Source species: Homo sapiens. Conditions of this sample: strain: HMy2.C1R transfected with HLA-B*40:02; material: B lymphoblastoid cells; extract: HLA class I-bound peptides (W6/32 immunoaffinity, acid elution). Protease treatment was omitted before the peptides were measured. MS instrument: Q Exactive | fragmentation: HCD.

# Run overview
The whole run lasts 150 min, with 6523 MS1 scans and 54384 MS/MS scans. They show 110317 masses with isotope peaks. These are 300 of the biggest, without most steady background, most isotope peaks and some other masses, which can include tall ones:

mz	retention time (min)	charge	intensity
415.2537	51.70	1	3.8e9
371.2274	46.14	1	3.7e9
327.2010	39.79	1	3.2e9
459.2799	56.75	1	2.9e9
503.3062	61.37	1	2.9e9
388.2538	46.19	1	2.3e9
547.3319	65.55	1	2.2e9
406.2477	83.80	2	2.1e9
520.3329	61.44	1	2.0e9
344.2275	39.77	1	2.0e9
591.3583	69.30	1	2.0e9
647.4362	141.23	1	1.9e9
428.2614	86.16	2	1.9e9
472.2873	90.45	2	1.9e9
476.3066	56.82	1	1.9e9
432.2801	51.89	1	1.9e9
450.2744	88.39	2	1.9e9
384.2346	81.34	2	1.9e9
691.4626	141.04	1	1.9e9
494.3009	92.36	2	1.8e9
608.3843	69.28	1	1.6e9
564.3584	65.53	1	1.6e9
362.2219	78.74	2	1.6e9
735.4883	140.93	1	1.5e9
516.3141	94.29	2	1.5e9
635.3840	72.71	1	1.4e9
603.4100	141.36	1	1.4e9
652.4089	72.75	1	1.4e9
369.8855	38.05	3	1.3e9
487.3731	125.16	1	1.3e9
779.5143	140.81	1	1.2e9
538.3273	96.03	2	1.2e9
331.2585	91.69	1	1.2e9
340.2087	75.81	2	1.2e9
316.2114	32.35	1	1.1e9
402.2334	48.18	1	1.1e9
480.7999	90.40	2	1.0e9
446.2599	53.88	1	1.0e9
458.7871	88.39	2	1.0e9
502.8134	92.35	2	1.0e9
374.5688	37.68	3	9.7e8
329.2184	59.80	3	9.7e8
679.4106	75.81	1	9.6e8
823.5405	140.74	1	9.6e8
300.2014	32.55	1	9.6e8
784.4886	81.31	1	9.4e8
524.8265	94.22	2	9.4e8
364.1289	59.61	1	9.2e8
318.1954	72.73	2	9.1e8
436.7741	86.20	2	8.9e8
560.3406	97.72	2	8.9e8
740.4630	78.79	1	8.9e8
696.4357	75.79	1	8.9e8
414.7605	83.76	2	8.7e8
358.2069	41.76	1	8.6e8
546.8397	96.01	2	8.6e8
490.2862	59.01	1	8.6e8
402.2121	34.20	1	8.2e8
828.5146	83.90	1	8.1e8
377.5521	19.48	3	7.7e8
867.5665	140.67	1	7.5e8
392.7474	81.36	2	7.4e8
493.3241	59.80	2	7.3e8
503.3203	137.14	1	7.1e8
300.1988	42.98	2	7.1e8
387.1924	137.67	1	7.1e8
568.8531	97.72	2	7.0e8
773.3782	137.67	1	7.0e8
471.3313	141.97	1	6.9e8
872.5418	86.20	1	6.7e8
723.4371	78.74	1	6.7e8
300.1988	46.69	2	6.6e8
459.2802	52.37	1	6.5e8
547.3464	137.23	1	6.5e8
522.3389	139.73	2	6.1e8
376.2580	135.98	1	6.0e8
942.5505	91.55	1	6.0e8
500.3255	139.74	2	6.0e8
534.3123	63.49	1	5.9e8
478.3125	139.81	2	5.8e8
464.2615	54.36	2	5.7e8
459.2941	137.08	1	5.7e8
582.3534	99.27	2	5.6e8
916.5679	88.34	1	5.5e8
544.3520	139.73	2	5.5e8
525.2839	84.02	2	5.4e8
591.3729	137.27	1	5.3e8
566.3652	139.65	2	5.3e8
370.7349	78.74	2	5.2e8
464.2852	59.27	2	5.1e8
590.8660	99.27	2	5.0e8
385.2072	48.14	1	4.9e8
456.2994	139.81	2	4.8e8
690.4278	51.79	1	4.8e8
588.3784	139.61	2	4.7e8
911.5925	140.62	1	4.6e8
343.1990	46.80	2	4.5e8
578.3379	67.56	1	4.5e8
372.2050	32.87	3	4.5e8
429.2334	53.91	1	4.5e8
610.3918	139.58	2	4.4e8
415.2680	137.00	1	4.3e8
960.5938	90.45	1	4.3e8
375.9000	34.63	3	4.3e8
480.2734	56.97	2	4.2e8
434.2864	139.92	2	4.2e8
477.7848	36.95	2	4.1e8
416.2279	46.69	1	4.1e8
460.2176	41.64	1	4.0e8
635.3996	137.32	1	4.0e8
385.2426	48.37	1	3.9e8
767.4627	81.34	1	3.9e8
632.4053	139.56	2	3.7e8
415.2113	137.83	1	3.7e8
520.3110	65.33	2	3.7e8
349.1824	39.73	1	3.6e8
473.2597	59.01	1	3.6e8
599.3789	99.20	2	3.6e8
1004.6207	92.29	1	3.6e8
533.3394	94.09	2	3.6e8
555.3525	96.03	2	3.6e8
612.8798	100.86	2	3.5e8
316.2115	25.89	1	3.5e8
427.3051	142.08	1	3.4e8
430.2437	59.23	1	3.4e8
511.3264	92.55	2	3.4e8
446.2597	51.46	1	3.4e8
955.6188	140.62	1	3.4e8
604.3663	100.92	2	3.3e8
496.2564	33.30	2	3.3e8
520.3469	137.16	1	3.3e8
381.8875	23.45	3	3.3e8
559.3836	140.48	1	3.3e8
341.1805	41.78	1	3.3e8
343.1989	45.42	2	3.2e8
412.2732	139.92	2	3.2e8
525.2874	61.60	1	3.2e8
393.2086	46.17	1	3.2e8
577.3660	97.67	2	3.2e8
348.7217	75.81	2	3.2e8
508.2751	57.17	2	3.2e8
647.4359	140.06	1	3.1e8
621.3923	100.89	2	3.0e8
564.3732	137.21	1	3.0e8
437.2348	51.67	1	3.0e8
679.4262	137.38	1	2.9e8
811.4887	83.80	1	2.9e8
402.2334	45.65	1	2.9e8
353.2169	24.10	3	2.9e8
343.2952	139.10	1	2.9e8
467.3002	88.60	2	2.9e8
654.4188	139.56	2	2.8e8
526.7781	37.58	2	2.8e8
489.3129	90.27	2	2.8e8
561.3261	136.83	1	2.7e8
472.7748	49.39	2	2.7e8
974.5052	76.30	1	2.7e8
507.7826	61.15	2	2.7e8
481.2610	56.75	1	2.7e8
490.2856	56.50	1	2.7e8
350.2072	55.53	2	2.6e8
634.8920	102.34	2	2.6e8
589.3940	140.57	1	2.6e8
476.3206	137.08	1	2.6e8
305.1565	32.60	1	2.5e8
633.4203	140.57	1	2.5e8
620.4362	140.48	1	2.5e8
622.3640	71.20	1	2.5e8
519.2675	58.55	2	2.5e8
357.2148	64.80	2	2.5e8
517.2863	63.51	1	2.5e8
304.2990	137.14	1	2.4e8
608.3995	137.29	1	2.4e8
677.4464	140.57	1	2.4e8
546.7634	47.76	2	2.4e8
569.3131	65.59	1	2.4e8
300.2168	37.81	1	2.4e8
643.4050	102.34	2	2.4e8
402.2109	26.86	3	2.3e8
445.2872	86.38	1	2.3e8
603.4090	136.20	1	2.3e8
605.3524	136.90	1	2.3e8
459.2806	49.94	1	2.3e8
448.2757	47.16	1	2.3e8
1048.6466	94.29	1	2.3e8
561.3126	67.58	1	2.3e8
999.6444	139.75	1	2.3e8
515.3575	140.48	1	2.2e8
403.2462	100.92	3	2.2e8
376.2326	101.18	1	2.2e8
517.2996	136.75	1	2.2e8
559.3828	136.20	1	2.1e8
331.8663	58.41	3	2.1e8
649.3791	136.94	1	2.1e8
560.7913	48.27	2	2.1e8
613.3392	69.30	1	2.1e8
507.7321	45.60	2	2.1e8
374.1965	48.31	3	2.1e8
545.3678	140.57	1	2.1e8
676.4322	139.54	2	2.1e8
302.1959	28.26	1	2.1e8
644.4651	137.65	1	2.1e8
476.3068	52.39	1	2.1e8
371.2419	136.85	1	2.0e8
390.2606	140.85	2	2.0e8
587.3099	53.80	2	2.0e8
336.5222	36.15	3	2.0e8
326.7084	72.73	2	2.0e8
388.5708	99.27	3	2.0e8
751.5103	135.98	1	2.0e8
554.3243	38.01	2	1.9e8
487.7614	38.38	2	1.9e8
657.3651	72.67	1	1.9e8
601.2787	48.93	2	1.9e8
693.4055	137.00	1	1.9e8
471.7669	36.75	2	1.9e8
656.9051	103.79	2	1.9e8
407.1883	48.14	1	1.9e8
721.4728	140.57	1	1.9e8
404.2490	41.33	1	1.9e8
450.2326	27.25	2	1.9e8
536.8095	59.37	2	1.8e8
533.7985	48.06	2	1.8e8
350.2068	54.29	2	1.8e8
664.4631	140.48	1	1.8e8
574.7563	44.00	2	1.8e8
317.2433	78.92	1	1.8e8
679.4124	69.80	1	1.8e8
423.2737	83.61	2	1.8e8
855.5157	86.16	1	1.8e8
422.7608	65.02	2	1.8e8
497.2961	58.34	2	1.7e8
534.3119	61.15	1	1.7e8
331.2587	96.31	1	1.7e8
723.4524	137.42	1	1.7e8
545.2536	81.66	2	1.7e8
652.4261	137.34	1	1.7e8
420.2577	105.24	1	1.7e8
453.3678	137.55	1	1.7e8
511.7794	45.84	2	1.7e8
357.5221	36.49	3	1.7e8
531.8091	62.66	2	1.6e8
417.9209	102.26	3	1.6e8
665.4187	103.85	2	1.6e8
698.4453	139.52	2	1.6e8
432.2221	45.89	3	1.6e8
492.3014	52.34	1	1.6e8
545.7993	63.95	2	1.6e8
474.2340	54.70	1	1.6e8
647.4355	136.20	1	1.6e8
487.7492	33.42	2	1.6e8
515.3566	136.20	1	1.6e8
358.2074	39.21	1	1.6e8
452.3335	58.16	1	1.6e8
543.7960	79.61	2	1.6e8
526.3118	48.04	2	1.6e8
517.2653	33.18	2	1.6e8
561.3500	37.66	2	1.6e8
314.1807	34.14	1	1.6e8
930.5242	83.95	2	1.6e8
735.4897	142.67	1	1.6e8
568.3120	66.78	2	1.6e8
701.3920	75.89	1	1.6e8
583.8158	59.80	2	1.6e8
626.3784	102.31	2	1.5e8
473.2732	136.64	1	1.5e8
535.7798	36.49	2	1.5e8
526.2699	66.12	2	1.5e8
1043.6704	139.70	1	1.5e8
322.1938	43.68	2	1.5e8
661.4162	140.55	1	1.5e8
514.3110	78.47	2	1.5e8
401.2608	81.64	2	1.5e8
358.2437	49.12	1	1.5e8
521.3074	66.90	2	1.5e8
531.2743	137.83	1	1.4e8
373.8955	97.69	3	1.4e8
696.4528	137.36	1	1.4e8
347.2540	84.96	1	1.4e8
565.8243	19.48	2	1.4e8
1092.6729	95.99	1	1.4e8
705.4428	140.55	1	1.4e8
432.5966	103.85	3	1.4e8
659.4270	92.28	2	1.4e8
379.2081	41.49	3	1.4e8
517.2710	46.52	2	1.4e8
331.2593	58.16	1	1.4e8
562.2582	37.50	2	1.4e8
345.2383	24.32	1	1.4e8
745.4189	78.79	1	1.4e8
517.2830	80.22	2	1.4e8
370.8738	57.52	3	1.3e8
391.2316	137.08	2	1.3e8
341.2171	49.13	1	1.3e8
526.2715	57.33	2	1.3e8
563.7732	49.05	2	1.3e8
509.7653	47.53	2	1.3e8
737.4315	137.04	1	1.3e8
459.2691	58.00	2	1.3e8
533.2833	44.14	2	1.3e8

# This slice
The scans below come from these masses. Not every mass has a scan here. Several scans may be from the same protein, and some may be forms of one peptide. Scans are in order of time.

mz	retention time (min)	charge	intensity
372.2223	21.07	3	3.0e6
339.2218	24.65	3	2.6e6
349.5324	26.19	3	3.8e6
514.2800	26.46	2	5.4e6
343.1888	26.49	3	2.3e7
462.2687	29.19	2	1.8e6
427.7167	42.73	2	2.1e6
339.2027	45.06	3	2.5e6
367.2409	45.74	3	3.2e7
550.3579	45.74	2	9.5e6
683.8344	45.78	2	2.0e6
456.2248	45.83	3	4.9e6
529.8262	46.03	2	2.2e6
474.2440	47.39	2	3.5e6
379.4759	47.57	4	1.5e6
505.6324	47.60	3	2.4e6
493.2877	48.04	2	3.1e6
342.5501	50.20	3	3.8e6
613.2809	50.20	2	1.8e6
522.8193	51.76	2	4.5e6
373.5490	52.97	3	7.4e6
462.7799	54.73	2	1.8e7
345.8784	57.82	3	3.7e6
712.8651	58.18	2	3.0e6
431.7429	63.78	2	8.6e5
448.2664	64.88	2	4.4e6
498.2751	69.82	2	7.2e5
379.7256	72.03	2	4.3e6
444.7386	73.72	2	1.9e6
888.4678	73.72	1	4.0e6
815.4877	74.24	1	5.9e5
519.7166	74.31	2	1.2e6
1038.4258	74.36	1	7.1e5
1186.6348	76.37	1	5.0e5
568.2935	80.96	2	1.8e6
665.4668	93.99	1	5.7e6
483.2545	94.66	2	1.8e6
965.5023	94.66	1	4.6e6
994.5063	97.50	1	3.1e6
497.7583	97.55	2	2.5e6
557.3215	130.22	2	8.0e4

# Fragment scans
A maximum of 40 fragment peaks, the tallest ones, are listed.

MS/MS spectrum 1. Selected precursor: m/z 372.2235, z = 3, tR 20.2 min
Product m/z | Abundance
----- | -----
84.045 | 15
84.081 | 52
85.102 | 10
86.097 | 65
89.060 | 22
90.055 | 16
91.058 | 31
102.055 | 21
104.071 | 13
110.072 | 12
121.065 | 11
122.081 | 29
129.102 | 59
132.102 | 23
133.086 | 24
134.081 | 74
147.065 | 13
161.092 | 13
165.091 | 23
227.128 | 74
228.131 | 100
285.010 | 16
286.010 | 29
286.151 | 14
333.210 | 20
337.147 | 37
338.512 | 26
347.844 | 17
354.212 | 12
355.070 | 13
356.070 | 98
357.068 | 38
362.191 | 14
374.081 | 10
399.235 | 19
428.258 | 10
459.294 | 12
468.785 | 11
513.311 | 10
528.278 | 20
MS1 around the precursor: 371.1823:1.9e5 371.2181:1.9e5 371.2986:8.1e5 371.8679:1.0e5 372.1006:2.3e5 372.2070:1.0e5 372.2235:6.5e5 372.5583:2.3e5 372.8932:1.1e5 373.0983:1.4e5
Top candidate: RELEKAKVAA (0.99)
Interpreted peaks: 84.045 imm(E-H2O), 84.081 imm(K-NH3), 86.097 imm(L/I), 90.055 y1, 102.055 imm(E), 161.092 y2, 286.151 b2, 399.235 b3, 428.258 b7++, 459.294 y5, 468.785 b8-H2O++, 513.311 b9++, 528.278 b4

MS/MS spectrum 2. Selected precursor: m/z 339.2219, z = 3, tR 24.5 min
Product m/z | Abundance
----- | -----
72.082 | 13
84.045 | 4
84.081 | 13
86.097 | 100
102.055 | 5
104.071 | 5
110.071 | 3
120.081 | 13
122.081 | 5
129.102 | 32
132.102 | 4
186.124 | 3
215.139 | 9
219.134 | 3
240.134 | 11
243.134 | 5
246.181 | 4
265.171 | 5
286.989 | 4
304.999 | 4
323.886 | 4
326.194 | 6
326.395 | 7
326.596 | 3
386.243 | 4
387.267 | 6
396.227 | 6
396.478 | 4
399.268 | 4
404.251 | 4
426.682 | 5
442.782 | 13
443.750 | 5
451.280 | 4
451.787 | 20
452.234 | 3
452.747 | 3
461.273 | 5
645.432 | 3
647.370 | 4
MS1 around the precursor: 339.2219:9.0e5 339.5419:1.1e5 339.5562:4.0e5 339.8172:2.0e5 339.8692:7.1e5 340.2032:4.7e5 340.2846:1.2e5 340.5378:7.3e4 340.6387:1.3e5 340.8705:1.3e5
Top candidate: LEKKIGKSI (0.99)
Interpreted peaks: 84.045 imm(E-H2O), 84.081 imm(K-NH3), 86.097 imm(L/I), 102.055 imm(E), 132.102 y1, 186.124 internal GK, 215.139 a2, 219.134 y2, 243.134 b2, 386.243 y4-H2O, 387.267 y7++, 399.268 b7++, 404.251 y4, 442.782 b8++, 451.787 y8++, 645.432 y6

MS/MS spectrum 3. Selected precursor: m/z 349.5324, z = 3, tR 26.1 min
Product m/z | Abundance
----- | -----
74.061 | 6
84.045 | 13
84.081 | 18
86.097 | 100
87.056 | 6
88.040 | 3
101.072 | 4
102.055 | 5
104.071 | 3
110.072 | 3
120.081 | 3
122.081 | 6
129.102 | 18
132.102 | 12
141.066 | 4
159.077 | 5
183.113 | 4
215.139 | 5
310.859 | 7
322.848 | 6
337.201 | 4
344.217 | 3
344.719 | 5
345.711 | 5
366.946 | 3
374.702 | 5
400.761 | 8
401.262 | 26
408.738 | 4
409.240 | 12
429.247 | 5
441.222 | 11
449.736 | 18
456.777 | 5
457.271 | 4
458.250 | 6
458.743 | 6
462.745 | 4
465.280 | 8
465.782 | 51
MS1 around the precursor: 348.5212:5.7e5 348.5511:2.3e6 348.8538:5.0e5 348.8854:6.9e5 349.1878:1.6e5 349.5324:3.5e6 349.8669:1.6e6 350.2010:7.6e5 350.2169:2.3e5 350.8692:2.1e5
Top candidate: KEKVSTQNL (0.75); other (0.25)
Interpreted peaks: 74.061 imm(T), 84.045 imm(E-H2O), 84.081 imm(K-NH3), 86.097 imm(L/I), 87.056 imm(N), 101.072 imm(Q), 102.055 imm(E), 132.102 y1, 337.201 b6++, 449.736 b8-NH3++, 458.250 b8++

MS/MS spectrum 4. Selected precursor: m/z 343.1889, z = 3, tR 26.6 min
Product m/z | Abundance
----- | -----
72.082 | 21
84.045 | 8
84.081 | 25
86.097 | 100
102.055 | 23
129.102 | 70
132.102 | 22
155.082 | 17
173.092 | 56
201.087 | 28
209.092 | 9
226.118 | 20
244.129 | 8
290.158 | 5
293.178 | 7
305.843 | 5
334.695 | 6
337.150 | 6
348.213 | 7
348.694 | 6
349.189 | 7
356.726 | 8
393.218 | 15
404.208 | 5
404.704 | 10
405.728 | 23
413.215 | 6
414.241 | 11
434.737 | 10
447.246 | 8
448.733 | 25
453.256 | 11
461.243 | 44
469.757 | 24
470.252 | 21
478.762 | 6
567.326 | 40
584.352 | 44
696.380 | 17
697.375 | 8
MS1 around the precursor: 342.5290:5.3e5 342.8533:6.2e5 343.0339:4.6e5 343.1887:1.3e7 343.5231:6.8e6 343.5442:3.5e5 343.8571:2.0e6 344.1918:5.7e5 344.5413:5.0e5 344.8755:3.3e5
Top candidate: AEDKPRAQL (0.99)
Interpreted peaks: 84.045 imm(E-H2O), 84.081 imm(K-NH3), 86.097 imm(L/I), 102.055 imm(E), 132.102 y1, 173.092 a2, 201.087 b2, 244.129 internal DK, 348.213 y6-NH3++, 349.189 b6++, 356.726 y6++, 405.728 y7-NH3++, 414.241 y7++, 448.733 b8++, 453.256 internal PRAQ, 469.757 y8-H2O++, 470.252 y8-NH3++, 478.762 y8++, 567.326 y5-NH3, 584.352 y5

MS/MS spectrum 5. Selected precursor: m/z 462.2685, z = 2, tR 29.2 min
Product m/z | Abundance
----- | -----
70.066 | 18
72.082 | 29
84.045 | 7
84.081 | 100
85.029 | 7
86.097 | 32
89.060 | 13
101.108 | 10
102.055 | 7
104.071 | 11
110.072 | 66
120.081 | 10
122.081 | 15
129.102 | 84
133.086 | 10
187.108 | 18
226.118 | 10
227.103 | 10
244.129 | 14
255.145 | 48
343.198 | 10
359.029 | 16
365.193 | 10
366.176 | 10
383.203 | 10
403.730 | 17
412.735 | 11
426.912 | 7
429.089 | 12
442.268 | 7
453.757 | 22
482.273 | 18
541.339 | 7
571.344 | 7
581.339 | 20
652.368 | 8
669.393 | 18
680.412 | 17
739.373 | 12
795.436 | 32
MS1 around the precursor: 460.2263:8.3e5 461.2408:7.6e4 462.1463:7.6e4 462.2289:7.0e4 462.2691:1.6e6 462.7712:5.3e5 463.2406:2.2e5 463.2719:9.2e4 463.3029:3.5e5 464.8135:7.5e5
Top candidate: KDVVVQHV (0.99)
Interpreted peaks: 72.082 imm(V), 84.045 imm(Q-NH3), 84.081 imm(K-NH3), 101.108 a1, 110.072 imm(H), 226.118 b2-H2O, 227.103 b2-NH3, 244.129 b2, 255.145 y2, 343.198 b3, 365.193 y3-H2O, 366.176 y3-NH3, 383.203 y3, 403.730 b7++, 442.268 b4, 453.757 prec-NH3++, 482.273 y4, 541.339 b5, 581.339 y5, 652.368 b6-NH3, 669.393 b6, 680.412 y6, 795.436 y7

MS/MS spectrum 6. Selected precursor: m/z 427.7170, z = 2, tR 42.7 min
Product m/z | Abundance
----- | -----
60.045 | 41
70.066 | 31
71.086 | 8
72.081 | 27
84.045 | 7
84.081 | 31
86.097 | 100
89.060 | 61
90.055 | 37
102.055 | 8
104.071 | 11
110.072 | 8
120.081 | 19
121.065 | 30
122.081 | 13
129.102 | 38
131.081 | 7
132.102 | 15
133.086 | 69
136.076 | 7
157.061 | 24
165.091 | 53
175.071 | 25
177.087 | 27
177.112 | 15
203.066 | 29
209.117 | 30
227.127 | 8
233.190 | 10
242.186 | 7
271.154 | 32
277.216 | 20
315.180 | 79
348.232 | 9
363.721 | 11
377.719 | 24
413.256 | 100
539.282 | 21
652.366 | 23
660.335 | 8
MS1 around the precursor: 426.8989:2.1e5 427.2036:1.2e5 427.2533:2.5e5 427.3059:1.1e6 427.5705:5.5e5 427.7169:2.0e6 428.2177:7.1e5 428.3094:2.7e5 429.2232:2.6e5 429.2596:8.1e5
Top candidate: SDLAKYSA (0.60); SDIKSFSA (0.15); other (0.25)
The evidence is split between these peptides.
Interpreted peaks, assuming the first: 60.045 a1, 84.081 imm(K-NH3), 86.097 imm(L/I), 90.055 y1, 136.076 imm(Y), 175.071 a2, 177.087 y2, 203.066 b2, 539.282 y5, 652.366 y6, 660.335 b6-H2O

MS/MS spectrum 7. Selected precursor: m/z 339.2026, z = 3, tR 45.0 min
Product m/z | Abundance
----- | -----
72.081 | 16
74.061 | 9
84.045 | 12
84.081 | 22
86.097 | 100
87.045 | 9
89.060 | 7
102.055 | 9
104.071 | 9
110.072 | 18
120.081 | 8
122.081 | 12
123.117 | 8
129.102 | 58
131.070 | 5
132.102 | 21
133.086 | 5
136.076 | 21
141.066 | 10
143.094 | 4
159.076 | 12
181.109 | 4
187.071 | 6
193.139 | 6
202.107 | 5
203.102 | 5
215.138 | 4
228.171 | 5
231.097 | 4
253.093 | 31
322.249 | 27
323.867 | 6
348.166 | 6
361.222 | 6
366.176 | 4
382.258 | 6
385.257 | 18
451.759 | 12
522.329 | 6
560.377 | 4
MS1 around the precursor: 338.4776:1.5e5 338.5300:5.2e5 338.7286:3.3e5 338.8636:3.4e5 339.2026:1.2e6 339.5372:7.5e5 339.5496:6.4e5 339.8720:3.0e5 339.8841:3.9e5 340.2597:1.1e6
Top candidate: HDLKVKYL (0.99)
Interpreted peaks: 72.081 imm(V), 84.081 imm(K-NH3), 86.097 imm(L/I), 110.072 imm(H), 132.102 y1, 136.076 imm(Y), 228.171 internal KV, 253.093 b2, 348.166 b3-H2O, 361.222 b6++, 366.176 b3, 382.258 y6++, 522.329 y4

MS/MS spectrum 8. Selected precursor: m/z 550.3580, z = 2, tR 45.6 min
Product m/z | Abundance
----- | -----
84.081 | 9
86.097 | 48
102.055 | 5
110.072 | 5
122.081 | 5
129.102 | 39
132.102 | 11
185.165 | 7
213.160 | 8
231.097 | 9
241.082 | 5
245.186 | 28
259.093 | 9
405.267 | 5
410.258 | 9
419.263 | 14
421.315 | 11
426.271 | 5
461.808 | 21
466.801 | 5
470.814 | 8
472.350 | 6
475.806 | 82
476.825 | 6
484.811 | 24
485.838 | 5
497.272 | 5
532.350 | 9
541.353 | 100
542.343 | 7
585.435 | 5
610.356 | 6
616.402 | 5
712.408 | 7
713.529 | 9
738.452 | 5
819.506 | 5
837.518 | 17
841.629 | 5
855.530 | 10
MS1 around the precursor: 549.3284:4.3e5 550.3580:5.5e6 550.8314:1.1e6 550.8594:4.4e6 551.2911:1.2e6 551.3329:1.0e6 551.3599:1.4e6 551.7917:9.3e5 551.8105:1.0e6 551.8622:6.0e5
Top candidate: EEKKIKVIL (0.99)
Interpreted peaks: 84.081 imm(K-NH3), 86.097 imm(L/I), 102.055 a1, 132.102 y1, 185.165 internal VI-CO, 213.160 internal VI, 231.097 a2, 241.082 b2-H2O, 245.186 y2, 259.093 b2, 419.263 b7-H2O++, 421.315 y7++, 472.350 y4, 475.806 b8-H2O++, 484.811 b8++, 485.838 y8++, 497.272 b4-H2O, 541.353 prec-H2O++, 585.435 y5, 610.356 b5-H2O, 713.529 y6, 738.452 b6-H2O, 837.518 b7-H2O, 841.629 y7, 855.530 b7

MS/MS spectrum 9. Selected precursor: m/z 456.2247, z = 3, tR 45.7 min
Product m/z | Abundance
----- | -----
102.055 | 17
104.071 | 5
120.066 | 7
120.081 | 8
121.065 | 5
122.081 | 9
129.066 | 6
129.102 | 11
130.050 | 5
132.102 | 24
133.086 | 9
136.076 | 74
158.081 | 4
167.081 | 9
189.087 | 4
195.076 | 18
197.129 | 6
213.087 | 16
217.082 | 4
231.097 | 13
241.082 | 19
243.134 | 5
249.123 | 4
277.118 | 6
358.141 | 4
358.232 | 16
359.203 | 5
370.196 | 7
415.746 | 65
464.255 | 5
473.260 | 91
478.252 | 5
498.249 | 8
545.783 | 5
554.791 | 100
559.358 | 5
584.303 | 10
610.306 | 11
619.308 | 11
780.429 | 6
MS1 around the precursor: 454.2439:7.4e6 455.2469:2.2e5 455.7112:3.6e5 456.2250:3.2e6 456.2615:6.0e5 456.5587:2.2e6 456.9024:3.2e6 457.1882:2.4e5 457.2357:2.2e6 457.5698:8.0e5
Top candidate: EEYDDRTARVL (0.99)
Interpreted peaks: 102.055 a1, 132.102 y1, 136.076 imm(Y), 231.097 a2, 241.082 b2-H2O, 358.232 y6++, 370.196 y9+++, 415.746 y7++, 464.255 y8-H2O++, 473.260 y8++, 545.783 y9-H2O++, 554.791 y9++, 559.358 y5, 610.306 y10-H2O++, 619.308 y10++

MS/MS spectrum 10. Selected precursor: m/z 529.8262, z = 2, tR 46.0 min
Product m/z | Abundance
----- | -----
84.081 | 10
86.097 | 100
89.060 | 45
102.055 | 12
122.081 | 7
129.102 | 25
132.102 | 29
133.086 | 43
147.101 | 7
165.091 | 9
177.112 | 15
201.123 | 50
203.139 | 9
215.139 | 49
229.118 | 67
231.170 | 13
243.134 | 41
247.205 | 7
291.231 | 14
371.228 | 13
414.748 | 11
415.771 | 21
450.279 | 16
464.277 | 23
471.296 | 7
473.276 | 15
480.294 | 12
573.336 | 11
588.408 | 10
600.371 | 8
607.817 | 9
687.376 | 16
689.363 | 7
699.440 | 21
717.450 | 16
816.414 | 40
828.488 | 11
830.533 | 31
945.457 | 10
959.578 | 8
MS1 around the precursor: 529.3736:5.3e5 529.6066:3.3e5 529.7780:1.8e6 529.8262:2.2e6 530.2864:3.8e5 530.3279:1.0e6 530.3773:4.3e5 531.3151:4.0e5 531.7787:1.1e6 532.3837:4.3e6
Top candidate: VEIEKTKVL (0.99)
Interpreted peaks: 84.081 imm(K-NH3), 86.097 imm(L/I), 102.055 imm(E), 132.102 y1, 201.123 a2, 215.139 internal EI-CO, 229.118 b2, 231.170 y2, 243.134 internal EI, 371.228 internal IEK, 414.748 b7++, 415.771 y7++, 464.277 b8++, 480.294 y8++, 588.408 y5, 699.440 y6-H2O, 717.450 y6, 828.488 b7, 830.533 y7, 959.578 y8

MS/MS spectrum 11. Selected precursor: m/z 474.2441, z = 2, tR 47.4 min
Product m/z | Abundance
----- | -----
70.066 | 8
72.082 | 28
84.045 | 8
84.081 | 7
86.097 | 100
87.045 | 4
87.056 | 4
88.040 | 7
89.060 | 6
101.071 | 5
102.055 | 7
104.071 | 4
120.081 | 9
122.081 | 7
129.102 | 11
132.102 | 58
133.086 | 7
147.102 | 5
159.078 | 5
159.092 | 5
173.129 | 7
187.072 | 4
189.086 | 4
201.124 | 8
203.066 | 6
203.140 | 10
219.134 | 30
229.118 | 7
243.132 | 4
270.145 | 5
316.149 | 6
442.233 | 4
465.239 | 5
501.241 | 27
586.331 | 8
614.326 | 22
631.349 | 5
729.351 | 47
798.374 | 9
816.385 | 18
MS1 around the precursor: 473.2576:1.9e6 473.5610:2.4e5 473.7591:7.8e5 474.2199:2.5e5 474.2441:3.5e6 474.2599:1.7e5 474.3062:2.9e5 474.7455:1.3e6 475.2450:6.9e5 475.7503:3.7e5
Top candidate: RETNLDSL (0.95)
Interpreted peaks: 84.045 imm(E-H2O), 86.097 imm(L/I), 87.056 imm(N), 88.040 imm(D), 102.055 imm(E), 132.102 y1, 201.124 y2-H2O, 203.066 internal DS, 219.134 y2, 229.118 internal LD, 316.149 y3-H2O, 465.239 prec-H2O++, 501.241 b4, 586.331 a5, 614.326 b5, 729.351 b6, 798.374 b7-H2O, 816.385 b7

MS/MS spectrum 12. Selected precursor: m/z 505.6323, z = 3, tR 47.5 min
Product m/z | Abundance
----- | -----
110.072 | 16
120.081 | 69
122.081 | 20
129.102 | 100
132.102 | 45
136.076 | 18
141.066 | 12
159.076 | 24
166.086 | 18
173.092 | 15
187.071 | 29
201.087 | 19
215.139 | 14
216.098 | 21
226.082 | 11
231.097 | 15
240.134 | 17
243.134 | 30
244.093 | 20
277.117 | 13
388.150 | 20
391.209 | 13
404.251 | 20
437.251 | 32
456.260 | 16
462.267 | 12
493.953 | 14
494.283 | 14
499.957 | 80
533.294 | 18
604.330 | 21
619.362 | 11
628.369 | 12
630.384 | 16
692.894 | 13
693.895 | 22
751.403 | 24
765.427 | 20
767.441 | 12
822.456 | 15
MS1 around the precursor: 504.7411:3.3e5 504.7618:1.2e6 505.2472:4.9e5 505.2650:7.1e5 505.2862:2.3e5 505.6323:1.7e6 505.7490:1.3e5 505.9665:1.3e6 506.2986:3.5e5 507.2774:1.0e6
Top candidate: KEKELEKIKQEL (0.85); other (0.15)
Interpreted peaks: 132.102 y1, 240.134 b2-H2O, 243.134 y2-H2O, 499.957 prec-NH3+++, 619.362 b10-NH3++, 628.369 b5, 630.384 y5, 693.895 y11++

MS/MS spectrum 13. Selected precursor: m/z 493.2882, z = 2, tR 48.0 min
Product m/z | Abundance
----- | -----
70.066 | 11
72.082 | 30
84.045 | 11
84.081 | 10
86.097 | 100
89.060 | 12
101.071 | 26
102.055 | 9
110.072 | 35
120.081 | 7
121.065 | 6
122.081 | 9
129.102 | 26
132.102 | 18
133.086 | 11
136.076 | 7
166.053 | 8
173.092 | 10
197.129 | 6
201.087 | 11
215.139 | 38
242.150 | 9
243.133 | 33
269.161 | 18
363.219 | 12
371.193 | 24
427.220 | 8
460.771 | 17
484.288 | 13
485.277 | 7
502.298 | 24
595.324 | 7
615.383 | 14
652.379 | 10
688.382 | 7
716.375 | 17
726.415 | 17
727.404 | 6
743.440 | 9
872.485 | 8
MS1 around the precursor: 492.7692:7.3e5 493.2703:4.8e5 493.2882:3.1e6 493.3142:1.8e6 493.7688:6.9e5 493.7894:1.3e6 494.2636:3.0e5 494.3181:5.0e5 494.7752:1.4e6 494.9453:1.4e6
Top candidate: IEQLGGKQL (0.99)
Interpreted peaks: 84.045 imm(E-H2O), 84.081 imm(K-NH3), 86.097 imm(L/I), 101.071 imm(Q), 102.055 imm(E), 132.102 y1, 215.139 a2, 242.150 y2-H2O, 243.133 b2, 371.193 b3, 485.277 y5-NH3, 502.298 y5, 615.383 y6, 726.415 b7, 743.440 y7, 872.485 y8

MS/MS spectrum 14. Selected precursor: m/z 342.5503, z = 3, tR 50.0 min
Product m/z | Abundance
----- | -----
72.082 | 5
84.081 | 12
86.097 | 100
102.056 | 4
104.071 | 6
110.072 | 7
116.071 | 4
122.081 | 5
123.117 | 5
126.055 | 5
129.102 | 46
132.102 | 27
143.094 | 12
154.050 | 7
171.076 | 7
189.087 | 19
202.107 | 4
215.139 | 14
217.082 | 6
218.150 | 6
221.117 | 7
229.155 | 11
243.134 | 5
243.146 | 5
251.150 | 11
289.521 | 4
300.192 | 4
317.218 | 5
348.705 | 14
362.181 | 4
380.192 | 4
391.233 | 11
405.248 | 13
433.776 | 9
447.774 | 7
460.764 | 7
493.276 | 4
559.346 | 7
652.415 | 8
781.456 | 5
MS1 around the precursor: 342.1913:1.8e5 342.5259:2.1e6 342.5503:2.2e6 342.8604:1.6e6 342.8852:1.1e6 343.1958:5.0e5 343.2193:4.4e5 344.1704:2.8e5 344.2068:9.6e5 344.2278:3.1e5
Top candidate: LEKNKIPAL (0.90)
Interpreted peaks: 84.081 imm(K-NH3), 86.097 imm(L/I), 102.056 imm(E), 132.102 y1, 215.139 a2, 243.134 b2, 300.192 y3, 447.774 b8++

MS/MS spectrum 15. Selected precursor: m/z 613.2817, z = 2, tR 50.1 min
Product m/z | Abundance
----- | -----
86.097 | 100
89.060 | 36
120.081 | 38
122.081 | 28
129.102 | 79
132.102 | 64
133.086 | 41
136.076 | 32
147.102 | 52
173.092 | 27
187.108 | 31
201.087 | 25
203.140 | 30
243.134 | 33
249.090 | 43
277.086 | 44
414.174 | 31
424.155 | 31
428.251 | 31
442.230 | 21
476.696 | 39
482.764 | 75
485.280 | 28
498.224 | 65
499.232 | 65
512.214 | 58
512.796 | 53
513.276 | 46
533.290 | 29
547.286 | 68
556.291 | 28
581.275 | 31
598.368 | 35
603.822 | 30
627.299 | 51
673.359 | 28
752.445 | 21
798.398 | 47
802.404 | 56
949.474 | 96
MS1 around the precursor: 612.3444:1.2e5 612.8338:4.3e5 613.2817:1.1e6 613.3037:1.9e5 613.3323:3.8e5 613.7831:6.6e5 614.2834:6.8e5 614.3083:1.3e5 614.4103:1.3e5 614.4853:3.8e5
Top candidate: M[Oxidation]EFEERNAAL (0.99)
Interpreted peaks: 86.097 imm(L/I), 120.081 imm(F), 132.102 y1, 203.140 y2, 249.090 a2, 277.086 b2, 424.155 b3, 476.696 b7++, 512.214 b8++, 673.359 y6, 802.404 y7, 949.474 y8
Apparently also in the isolation window: AEKRLPGPDEL [z=2] - 201.087 b2, 485.280 b4, 598.368 b5, 627.299 y6, 752.445 b7

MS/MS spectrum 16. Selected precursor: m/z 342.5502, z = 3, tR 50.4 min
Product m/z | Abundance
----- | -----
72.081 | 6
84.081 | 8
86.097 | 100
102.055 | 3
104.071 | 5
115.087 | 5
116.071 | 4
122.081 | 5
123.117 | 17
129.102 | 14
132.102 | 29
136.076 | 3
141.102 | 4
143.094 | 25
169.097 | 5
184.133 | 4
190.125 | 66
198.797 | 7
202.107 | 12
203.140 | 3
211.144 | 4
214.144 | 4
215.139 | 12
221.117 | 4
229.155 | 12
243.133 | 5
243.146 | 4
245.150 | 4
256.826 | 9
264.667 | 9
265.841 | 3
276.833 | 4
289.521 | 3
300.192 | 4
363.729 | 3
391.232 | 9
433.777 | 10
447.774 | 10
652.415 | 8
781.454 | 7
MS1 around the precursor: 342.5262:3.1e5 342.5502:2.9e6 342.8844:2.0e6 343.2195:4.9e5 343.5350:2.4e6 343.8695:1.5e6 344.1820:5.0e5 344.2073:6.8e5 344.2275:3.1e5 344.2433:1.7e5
Top candidate: KGLKEGIPAL (0.60); LEKNKIPAL (0.15); other (0.25)
The evidence is split between these peptides.
Interpreted peaks, assuming the first: 84.081 imm(K-NH3), 86.097 imm(L/I), 102.055 imm(E), 132.102 y1, 141.102 b3-H2O++, 169.097 b2-NH3, 203.140 y2, 300.192 y3, 363.729 b7++, 447.774 b9++

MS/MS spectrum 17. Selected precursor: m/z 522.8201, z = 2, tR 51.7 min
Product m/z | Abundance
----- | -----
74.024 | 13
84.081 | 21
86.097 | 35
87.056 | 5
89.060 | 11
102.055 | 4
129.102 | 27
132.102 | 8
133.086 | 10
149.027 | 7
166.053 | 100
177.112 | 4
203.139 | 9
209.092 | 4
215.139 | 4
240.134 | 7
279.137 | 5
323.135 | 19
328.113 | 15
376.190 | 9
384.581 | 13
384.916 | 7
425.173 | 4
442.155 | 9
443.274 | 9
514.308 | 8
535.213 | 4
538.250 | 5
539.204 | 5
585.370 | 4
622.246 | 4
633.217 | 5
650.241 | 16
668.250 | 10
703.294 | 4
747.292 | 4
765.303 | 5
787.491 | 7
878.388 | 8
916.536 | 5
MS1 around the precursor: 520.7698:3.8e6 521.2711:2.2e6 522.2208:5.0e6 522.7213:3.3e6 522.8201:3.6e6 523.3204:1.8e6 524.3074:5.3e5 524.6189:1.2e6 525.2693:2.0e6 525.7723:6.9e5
Top candidate: KELEKTLAL (0.95)
Interpreted peaks: 84.081 imm(K-NH3), 86.097 imm(L/I), 102.055 imm(E), 132.102 y1, 203.139 y2, 240.134 b2-H2O, 514.308 prec-NH3++, 787.491 y7, 916.536 y8

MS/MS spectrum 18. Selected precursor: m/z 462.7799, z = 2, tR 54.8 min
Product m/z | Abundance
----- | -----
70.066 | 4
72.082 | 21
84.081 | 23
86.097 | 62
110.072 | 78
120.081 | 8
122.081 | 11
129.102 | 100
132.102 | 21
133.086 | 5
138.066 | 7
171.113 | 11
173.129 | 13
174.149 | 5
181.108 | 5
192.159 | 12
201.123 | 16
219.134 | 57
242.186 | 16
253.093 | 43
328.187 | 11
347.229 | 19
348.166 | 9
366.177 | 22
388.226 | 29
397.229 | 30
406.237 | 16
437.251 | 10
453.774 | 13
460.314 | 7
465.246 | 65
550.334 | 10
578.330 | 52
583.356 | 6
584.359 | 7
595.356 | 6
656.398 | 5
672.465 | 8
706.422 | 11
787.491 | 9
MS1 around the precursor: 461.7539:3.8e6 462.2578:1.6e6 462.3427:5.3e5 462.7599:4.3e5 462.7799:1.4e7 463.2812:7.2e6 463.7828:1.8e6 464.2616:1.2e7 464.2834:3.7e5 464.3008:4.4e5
Top candidate: HDLVIKSL (0.99)
Interpreted peaks: 72.082 imm(V), 84.081 imm(K-NH3), 86.097 imm(L/I), 110.072 imm(H), 132.102 y1, 201.123 y2-H2O, 219.134 y2, 242.186 internal IK, 253.093 b2, 328.187 internal DLV, 347.229 y3, 348.166 b3-H2O, 366.177 b3, 388.226 b7-H2O++, 397.229 b7++, 437.251 a4, 453.774 prec-H2O++, 460.314 y4, 465.246 b4, 550.334 a5, 578.330 b5, 672.465 y6, 706.422 b6, 787.491 y7

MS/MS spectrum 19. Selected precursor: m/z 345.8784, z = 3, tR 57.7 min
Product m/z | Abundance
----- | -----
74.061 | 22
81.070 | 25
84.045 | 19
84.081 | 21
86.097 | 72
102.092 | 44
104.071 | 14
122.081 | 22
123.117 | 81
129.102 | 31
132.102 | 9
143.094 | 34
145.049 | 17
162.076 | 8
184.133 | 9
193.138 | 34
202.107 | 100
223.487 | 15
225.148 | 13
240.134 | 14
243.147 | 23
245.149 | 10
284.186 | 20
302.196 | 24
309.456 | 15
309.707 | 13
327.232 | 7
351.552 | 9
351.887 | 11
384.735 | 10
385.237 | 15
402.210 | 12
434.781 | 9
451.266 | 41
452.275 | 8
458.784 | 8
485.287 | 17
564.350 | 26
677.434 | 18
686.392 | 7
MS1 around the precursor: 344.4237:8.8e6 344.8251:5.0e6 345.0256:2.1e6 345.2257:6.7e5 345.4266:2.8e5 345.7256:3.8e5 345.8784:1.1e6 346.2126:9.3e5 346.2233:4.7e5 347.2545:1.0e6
Top candidate: TEKILYRL (0.99)
Interpreted peaks: 74.061 a1, 84.045 imm(E-H2O), 84.081 imm(K-NH3), 86.097 imm(L/I), 132.102 y1, 451.266 y3, 458.784 y7-H2O++, 564.350 y4, 677.434 y5

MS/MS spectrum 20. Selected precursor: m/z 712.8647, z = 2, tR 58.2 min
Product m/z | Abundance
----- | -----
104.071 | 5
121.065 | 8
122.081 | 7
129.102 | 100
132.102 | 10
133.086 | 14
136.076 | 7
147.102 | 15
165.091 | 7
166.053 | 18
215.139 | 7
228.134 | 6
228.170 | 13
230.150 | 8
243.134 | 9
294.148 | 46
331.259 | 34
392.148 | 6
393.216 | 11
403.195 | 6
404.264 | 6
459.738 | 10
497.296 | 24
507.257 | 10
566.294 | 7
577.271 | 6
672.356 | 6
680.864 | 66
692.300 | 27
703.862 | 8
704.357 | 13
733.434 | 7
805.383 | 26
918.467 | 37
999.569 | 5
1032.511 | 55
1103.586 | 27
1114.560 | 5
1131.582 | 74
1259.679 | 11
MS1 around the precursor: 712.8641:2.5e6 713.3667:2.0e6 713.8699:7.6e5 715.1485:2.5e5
Top candidate: REYQDLLNVKM[Oxidation] (0.99)
Interpreted peaks: 136.076 imm(Y), 166.053 y1, 228.134 internal LN, 228.170 internal VK, 230.150 y2-CH4SO, 294.148 y2, 393.216 y3, 403.195 b6++, 459.738 b7++, 507.257 y4, 566.294 b9++, 577.271 b4, 680.864 prec-CH4SO++, 692.300 b5, 703.862 prec-H2O++, 704.357 prec-NH3++, 733.434 y6, 805.383 b6, 918.467 b7, 1032.511 b8, 1103.586 a9, 1114.560 b9-NH3, 1131.582 b9, 1259.679 b10

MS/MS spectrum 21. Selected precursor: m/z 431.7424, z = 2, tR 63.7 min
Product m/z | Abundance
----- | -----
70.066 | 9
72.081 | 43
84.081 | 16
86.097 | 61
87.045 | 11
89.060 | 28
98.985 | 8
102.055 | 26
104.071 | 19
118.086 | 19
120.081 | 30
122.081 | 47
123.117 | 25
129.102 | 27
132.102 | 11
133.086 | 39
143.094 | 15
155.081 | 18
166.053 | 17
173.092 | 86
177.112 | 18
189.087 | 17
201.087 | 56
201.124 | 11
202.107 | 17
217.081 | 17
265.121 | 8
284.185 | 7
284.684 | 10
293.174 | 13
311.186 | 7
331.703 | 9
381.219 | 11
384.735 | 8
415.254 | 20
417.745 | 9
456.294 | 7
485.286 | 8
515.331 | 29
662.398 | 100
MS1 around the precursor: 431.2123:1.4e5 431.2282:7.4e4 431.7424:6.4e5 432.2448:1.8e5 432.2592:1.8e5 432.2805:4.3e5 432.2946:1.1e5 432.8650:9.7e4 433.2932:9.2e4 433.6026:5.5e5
Top candidate: AEFGRIAV (0.85); other (0.15)
Interpreted peaks: 72.081 imm(V), 86.097 imm(L/I), 102.055 imm(E), 118.086 y1, 120.081 imm(F), 173.092 a2, 201.087 b2, 331.703 y6++, 515.331 y5, 662.398 y6

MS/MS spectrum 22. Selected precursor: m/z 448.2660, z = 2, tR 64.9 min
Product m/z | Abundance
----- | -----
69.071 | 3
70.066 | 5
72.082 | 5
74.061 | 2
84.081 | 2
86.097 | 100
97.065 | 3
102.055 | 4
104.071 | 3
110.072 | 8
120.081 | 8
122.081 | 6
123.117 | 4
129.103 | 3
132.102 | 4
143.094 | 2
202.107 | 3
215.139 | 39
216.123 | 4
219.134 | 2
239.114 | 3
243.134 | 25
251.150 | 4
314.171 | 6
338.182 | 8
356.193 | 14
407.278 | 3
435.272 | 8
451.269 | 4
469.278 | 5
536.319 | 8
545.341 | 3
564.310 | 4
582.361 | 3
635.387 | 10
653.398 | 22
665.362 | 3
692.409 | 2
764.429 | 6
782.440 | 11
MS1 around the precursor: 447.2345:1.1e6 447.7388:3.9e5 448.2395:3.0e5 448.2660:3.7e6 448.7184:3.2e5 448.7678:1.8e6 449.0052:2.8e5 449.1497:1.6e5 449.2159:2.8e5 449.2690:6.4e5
Top candidate: LEAILHSL (0.75); IEALLHTV (0.20)
The evidence is split between these peptides.
Interpreted peaks, assuming the first: 86.097 imm(L/I), 102.055 imm(E), 110.072 imm(H), 132.102 y1, 215.139 a2, 219.134 y2, 243.134 b2, 251.150 internal LH, 314.171 b3, 338.182 y3-H2O, 356.193 y3, 435.272 internal AILH, 451.269 y4-H2O, 469.278 y4, 582.361 y5, 635.387 y6-H2O, 653.398 y6, 764.429 b7, 782.440 y7

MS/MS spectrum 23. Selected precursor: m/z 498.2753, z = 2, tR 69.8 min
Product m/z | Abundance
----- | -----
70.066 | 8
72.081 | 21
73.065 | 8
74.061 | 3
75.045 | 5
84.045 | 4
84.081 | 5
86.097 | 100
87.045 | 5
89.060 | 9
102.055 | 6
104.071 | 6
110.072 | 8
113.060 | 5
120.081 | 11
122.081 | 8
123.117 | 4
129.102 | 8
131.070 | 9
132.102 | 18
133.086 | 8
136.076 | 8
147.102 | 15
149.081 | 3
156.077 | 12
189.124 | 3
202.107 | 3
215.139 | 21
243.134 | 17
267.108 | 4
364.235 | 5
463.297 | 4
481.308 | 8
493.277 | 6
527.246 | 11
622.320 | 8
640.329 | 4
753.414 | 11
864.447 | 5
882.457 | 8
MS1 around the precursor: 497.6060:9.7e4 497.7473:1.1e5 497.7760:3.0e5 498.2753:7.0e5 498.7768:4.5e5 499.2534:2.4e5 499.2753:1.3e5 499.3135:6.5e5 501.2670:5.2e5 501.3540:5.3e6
Top candidate: IEIIHEEL (0.99)
Interpreted peaks: 84.045 imm(E-H2O), 86.097 imm(L/I), 102.055 imm(E), 110.072 imm(H), 132.102 y1, 215.139 a2, 243.134 b2, 267.108 internal HE, 364.235 internal IIH, 493.277 internal EIIH, 527.246 y4, 622.320 y5-H2O, 640.329 y5, 753.414 y6, 864.447 b7, 882.457 y7

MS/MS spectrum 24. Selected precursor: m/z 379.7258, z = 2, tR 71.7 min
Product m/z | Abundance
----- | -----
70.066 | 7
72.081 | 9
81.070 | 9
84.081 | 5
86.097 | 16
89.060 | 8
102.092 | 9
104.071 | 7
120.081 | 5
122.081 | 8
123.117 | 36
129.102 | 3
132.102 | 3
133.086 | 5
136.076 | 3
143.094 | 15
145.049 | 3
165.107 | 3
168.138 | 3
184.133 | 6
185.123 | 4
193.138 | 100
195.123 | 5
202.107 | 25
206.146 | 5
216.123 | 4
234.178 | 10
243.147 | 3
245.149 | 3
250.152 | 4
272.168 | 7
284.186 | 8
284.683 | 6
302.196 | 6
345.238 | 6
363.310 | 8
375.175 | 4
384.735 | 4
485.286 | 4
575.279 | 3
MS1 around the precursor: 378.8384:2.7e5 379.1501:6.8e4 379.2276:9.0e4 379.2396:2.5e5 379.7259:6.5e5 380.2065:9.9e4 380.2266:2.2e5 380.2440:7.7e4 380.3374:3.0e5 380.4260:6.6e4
Top candidate: unidentified

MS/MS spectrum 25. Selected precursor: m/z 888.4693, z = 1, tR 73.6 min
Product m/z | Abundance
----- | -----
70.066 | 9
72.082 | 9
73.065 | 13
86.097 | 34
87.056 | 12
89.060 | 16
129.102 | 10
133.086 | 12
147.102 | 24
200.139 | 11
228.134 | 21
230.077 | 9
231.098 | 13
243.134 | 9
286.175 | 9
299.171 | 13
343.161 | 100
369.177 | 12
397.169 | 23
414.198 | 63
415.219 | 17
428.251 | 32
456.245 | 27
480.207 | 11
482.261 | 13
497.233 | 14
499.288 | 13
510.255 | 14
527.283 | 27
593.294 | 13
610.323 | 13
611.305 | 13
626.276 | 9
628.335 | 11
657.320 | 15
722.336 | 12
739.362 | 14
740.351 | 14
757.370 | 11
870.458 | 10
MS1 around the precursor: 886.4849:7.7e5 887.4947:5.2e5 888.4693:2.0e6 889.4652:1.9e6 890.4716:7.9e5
Top candidate: IDNLATEL (0.98)
Interpreted peaks: 86.097 imm(L/I), 87.056 imm(N), 200.139 internal NL-CO, 228.134 internal NL, 230.077 internal DN, 231.098 internal TE, 243.134 y2-H2O, 286.175 internal LAT, 299.171 internal NLA, 343.161 b3, 414.198 internal DNLA, 415.219 y4-H2O, 428.251 a4, 456.245 b4, 499.288 a5, 510.255 b5-NH3, 527.283 b5, 610.323 b6-H2O, 611.305 b6-NH3, 628.335 b6, 739.362 b7-H2O, 740.351 b7-NH3, 757.370 b7, 870.458 prec-H2O

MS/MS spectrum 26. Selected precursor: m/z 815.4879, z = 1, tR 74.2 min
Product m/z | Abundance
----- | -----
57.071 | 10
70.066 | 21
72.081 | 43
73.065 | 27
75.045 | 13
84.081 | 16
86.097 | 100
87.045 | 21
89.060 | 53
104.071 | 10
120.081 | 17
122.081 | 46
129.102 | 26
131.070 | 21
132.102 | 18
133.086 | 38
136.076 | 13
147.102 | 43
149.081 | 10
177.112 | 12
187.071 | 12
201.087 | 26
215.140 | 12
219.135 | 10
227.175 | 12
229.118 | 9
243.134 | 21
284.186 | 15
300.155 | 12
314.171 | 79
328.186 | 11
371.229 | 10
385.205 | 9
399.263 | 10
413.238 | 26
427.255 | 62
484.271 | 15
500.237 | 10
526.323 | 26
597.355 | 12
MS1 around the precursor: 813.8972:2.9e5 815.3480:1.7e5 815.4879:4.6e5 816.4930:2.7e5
Top candidate: AEILVATV (0.95)
Interpreted peaks: 72.081 imm(V), 86.097 imm(L/I), 201.087 b2, 219.135 y2, 314.171 b3, 371.229 y4-H2O, 399.263 a4, 427.255 b4, 526.323 b5, 597.355 b6

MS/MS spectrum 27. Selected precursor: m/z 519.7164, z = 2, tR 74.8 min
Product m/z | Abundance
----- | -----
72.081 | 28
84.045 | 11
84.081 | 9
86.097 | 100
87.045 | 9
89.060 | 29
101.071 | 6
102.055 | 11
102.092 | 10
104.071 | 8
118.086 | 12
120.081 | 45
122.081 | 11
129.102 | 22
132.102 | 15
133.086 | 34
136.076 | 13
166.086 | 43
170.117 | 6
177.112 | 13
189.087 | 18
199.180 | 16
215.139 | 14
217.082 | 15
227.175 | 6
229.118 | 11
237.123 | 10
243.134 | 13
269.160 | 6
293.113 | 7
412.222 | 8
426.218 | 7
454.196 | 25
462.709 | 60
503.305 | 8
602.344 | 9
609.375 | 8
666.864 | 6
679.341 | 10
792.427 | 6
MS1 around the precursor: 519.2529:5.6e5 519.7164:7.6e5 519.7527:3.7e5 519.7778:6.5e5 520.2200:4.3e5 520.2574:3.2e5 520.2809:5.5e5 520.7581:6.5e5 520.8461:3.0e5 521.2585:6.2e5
Top candidate: YEFM[Oxidation]SQAF (0.90)
Interpreted peaks: 84.045 imm(E-H2O), 101.071 imm(Q), 102.055 imm(E), 120.081 imm(F), 136.076 imm(Y), 166.086 y1, 237.123 y2, 293.113 b2

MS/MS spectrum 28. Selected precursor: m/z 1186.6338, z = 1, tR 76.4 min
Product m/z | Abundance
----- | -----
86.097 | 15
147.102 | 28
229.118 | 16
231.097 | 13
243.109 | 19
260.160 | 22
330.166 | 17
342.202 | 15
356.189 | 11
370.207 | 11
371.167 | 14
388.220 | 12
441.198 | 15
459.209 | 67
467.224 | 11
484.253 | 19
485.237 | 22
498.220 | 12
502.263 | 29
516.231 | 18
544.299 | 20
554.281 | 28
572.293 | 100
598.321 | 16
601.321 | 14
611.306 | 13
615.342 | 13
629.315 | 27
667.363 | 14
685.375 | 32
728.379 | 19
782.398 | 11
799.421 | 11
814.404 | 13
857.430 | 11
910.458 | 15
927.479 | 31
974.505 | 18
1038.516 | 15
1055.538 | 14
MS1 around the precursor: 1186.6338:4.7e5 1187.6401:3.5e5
Top candidate: TEVEIINQQL (0.99)
Interpreted peaks: 86.097 imm(L/I), 229.118 internal EV, 231.097 b2, 243.109 internal NQ, 260.160 y2, 330.166 b3, 342.202 internal VEI, 370.207 y3-H2O, 371.167 internal NQQ, 388.220 y3, 459.209 b4, 484.253 y4-H2O, 502.263 y4, 544.299 a5, 554.281 b5-H2O, 572.293 b5, 598.321 y5-NH3, 615.342 y5, 667.363 b6-H2O, 685.375 b6, 782.398 b7-NH3, 799.421 b7, 910.458 b8-NH3, 927.479 b8, 1038.516 b9-NH3, 1055.538 b9

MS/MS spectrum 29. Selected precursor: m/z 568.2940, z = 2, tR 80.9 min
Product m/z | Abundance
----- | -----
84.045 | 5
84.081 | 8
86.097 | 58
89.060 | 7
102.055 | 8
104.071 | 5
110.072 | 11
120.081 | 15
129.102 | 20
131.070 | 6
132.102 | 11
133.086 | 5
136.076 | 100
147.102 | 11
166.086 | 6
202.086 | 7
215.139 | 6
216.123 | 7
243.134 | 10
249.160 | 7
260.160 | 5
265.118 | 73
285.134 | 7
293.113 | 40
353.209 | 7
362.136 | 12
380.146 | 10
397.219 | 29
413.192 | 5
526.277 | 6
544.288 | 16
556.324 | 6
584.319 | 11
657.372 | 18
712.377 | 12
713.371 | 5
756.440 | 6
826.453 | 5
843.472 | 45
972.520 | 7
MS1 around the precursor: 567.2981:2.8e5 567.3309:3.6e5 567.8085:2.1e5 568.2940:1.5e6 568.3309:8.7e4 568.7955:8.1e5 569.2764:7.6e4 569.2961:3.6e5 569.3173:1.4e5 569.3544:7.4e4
Top candidate: YESVLFHQL (0.99)
Interpreted peaks: 84.045 imm(E-H2O), 86.097 imm(L/I), 102.055 imm(E), 110.072 imm(H), 120.081 imm(F), 132.102 y1, 136.076 imm(Y), 243.134 y2-NH3, 260.160 y2, 265.118 a2, 285.134 internal FH, 293.113 b2, 362.136 b3-H2O, 380.146 b3, 397.219 y3, 413.192 internal FHQ, 526.277 y4-H2O, 544.288 y4, 657.372 y5, 756.440 y6, 826.453 y7-NH3, 843.472 y7, 972.520 y8

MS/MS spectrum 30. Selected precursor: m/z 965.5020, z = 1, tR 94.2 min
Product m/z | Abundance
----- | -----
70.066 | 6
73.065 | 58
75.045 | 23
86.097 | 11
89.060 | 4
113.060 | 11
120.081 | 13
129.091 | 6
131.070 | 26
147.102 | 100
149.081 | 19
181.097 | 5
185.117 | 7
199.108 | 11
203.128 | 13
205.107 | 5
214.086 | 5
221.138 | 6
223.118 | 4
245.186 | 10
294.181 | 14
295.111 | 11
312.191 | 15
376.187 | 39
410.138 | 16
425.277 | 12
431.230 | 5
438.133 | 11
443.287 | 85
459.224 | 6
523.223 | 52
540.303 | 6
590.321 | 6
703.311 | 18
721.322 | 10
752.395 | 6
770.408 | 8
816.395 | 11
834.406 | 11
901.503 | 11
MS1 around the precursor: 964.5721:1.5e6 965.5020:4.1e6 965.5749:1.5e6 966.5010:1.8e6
Top candidate: IDFM[Oxidation]PTIL (0.99)
Interpreted peaks: 70.066 imm(P), 86.097 imm(L/I), 120.081 imm(F), 181.097 internal PT-H2O, 199.108 internal PT, 245.186 y2, 294.181 internal PTI-H2O, 295.111 internal FM[Oxidation], 312.191 internal PTI, 376.187 b3, 410.138 internal DFM[Oxidation], 425.277 y4-H2O, 443.287 y4, 459.224 b4-CH4SO, 523.223 b4, 590.321 y5, 703.311 b6-H2O, 721.322 b6, 770.408 b7-CH4SO, 816.395 b7-H2O, 834.406 b7, 901.503 prec-CH4SO

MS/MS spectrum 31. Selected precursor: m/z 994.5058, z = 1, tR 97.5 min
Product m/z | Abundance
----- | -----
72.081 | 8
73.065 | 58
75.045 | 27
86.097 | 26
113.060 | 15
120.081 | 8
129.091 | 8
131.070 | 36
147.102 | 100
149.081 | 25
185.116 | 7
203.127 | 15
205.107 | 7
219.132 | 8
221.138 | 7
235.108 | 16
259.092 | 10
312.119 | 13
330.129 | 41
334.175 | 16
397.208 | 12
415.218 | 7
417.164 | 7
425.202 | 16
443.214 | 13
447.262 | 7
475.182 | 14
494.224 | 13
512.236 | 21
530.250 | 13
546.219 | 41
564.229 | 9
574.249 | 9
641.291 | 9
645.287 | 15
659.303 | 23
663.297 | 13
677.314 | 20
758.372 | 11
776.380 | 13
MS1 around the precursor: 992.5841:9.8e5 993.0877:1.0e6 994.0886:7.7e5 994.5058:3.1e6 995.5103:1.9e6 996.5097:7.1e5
Top candidate: EEALSFVSL (0.99)
Interpreted peaks: 72.081 imm(V), 86.097 imm(L/I), 120.081 imm(F), 219.132 y2, 259.092 b2, 330.129 b3, 334.175 internal SFV, 415.218 a4, 425.202 b4-H2O, 443.214 b4, 447.262 y4-H2O, 512.236 b5-H2O, 530.250 b5, 659.303 b6-H2O, 677.314 b6, 758.372 b7-H2O, 776.380 b7

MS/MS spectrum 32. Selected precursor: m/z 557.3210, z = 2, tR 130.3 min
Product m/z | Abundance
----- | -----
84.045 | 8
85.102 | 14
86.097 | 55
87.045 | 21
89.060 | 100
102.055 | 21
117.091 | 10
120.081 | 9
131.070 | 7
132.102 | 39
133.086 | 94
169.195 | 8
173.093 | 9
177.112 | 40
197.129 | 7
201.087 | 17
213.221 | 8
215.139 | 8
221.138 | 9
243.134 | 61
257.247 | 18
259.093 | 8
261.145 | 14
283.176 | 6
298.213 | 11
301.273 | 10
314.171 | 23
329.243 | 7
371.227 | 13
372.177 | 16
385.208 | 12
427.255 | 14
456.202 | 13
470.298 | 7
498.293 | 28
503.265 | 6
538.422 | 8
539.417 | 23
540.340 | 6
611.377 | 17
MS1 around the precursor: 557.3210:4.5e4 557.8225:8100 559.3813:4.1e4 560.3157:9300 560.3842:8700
Top candidate: AELLAIIEEL (0.90)
Interpreted peaks: 84.045 imm(E-H2O), 86.097 imm(L/I), 102.055 imm(E), 132.102 y1, 173.093 a2, 201.087 b2, 243.134 y2-H2O, 261.145 y2, 298.213 internal LLA, 314.171 b3, 372.177 y3-H2O, 427.255 b4, 470.298 a5, 498.293 b5, 611.377 b6

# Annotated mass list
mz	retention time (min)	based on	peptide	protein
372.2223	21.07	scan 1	RELEKAKVAA	LAMC1
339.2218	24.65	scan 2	LEKKIGKSI	EEF2K
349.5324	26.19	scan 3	KEKVSTQNL (uncertain)	APOL1, if the peptide is right
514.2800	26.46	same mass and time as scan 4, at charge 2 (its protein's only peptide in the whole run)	AEDKPRAQL	ELL (rests on one peptide)
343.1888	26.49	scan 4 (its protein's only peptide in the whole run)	AEDKPRAQL	ELL (rests on one peptide)
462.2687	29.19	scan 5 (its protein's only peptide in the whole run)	KDVVVQHV	SAMM50 (rests on one peptide)
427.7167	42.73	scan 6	SDLAKYSA (uncertain)	-
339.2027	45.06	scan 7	HDLKVKYL	JAK1
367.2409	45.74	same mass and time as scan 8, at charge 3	EEKKIKVIL	JAK1
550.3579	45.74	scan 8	EEKKIKVIL	JAK1
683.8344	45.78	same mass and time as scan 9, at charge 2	EEYDDRTARVL	GTF3C4
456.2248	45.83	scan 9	EEYDDRTARVL	GTF3C4
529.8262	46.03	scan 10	VEIEKTKVL	MACF1
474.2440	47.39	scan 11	RETNLDSL	VIM
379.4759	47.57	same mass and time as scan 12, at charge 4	KEKELEKIKQEL	PRRC2B
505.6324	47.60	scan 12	KEKELEKIKQEL	PRRC2B
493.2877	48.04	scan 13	IEQLGGKQL	ATP6V1H
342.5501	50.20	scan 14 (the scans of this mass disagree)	LEKNKIPAL	NCAPD3
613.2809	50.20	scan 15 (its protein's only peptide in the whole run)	M[Oxidation]EFEERNAAL	HMG20A (rests on one peptide)
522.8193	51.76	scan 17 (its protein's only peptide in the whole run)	KELEKTLAL	LYRM2 (rests on one peptide)
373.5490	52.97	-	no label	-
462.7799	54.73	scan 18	HDLVIKSL	APOL1
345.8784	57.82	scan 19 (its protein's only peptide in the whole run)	TEKILYRL	NHLRC3 (rests on one peptide)
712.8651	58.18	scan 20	REYQDLLNVKM[Oxidation]	VIM (or a close relative)
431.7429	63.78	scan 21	AEFGRIAV	COMMD2
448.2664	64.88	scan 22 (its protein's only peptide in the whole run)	LEAILHSL (uncertain)	LAMC3, if the peptide is right (rests on one peptide)
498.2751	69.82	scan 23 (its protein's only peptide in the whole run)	IEIIHEEL	OLA1 (rests on one peptide)
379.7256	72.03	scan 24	no label	-
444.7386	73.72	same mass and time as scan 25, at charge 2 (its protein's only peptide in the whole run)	IDNLATEL	SNAPIN (rests on one peptide)
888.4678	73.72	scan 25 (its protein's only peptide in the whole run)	IDNLATEL	SNAPIN (rests on one peptide)
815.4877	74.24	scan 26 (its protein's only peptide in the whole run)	AEILVATV	RALGAPA2 (rests on one peptide)
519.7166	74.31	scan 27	YEFM[Oxidation]SQAF	VPS35
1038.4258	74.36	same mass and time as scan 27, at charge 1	YEFM[Oxidation]SQAF	VPS35
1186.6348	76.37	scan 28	TEVEIINQQL	MACF1
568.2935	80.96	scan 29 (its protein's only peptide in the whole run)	YESVLFHQL	MTO1 (rests on one peptide)
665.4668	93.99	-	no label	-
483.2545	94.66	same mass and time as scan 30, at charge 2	IDFM[Oxidation]PTIL	MCM5
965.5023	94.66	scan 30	IDFM[Oxidation]PTIL	MCM5
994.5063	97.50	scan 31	EEALSFVSL	JAK1
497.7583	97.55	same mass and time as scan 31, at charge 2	EEALSFVSL	JAK1
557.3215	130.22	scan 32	AELLAIIEEL	CDK2AP1

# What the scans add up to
- Scans 7, 8 and 31: 3 peptides of Tyrosine-protein kinase JAK1 (JAK1, P23458). These scans cover residues 264-271, 400-408 and 613-621 of its 1154 residues.
- Scans 10 and 28: 2 peptides of Microtubule-actin cross-linking factor 1, isoforms 1/2/3/4/5 (MACF1, Q9UPN3). These scans cover residues 3478-3486 and 5264-5273 of its 7388 residues.
- Scans 11 and 20: 2 peptides of Vimentin (VIM, P08670). These scans cover residues 381-391 and 424-431 of its 466 residues. 1 of the peptides could also come from a close relative.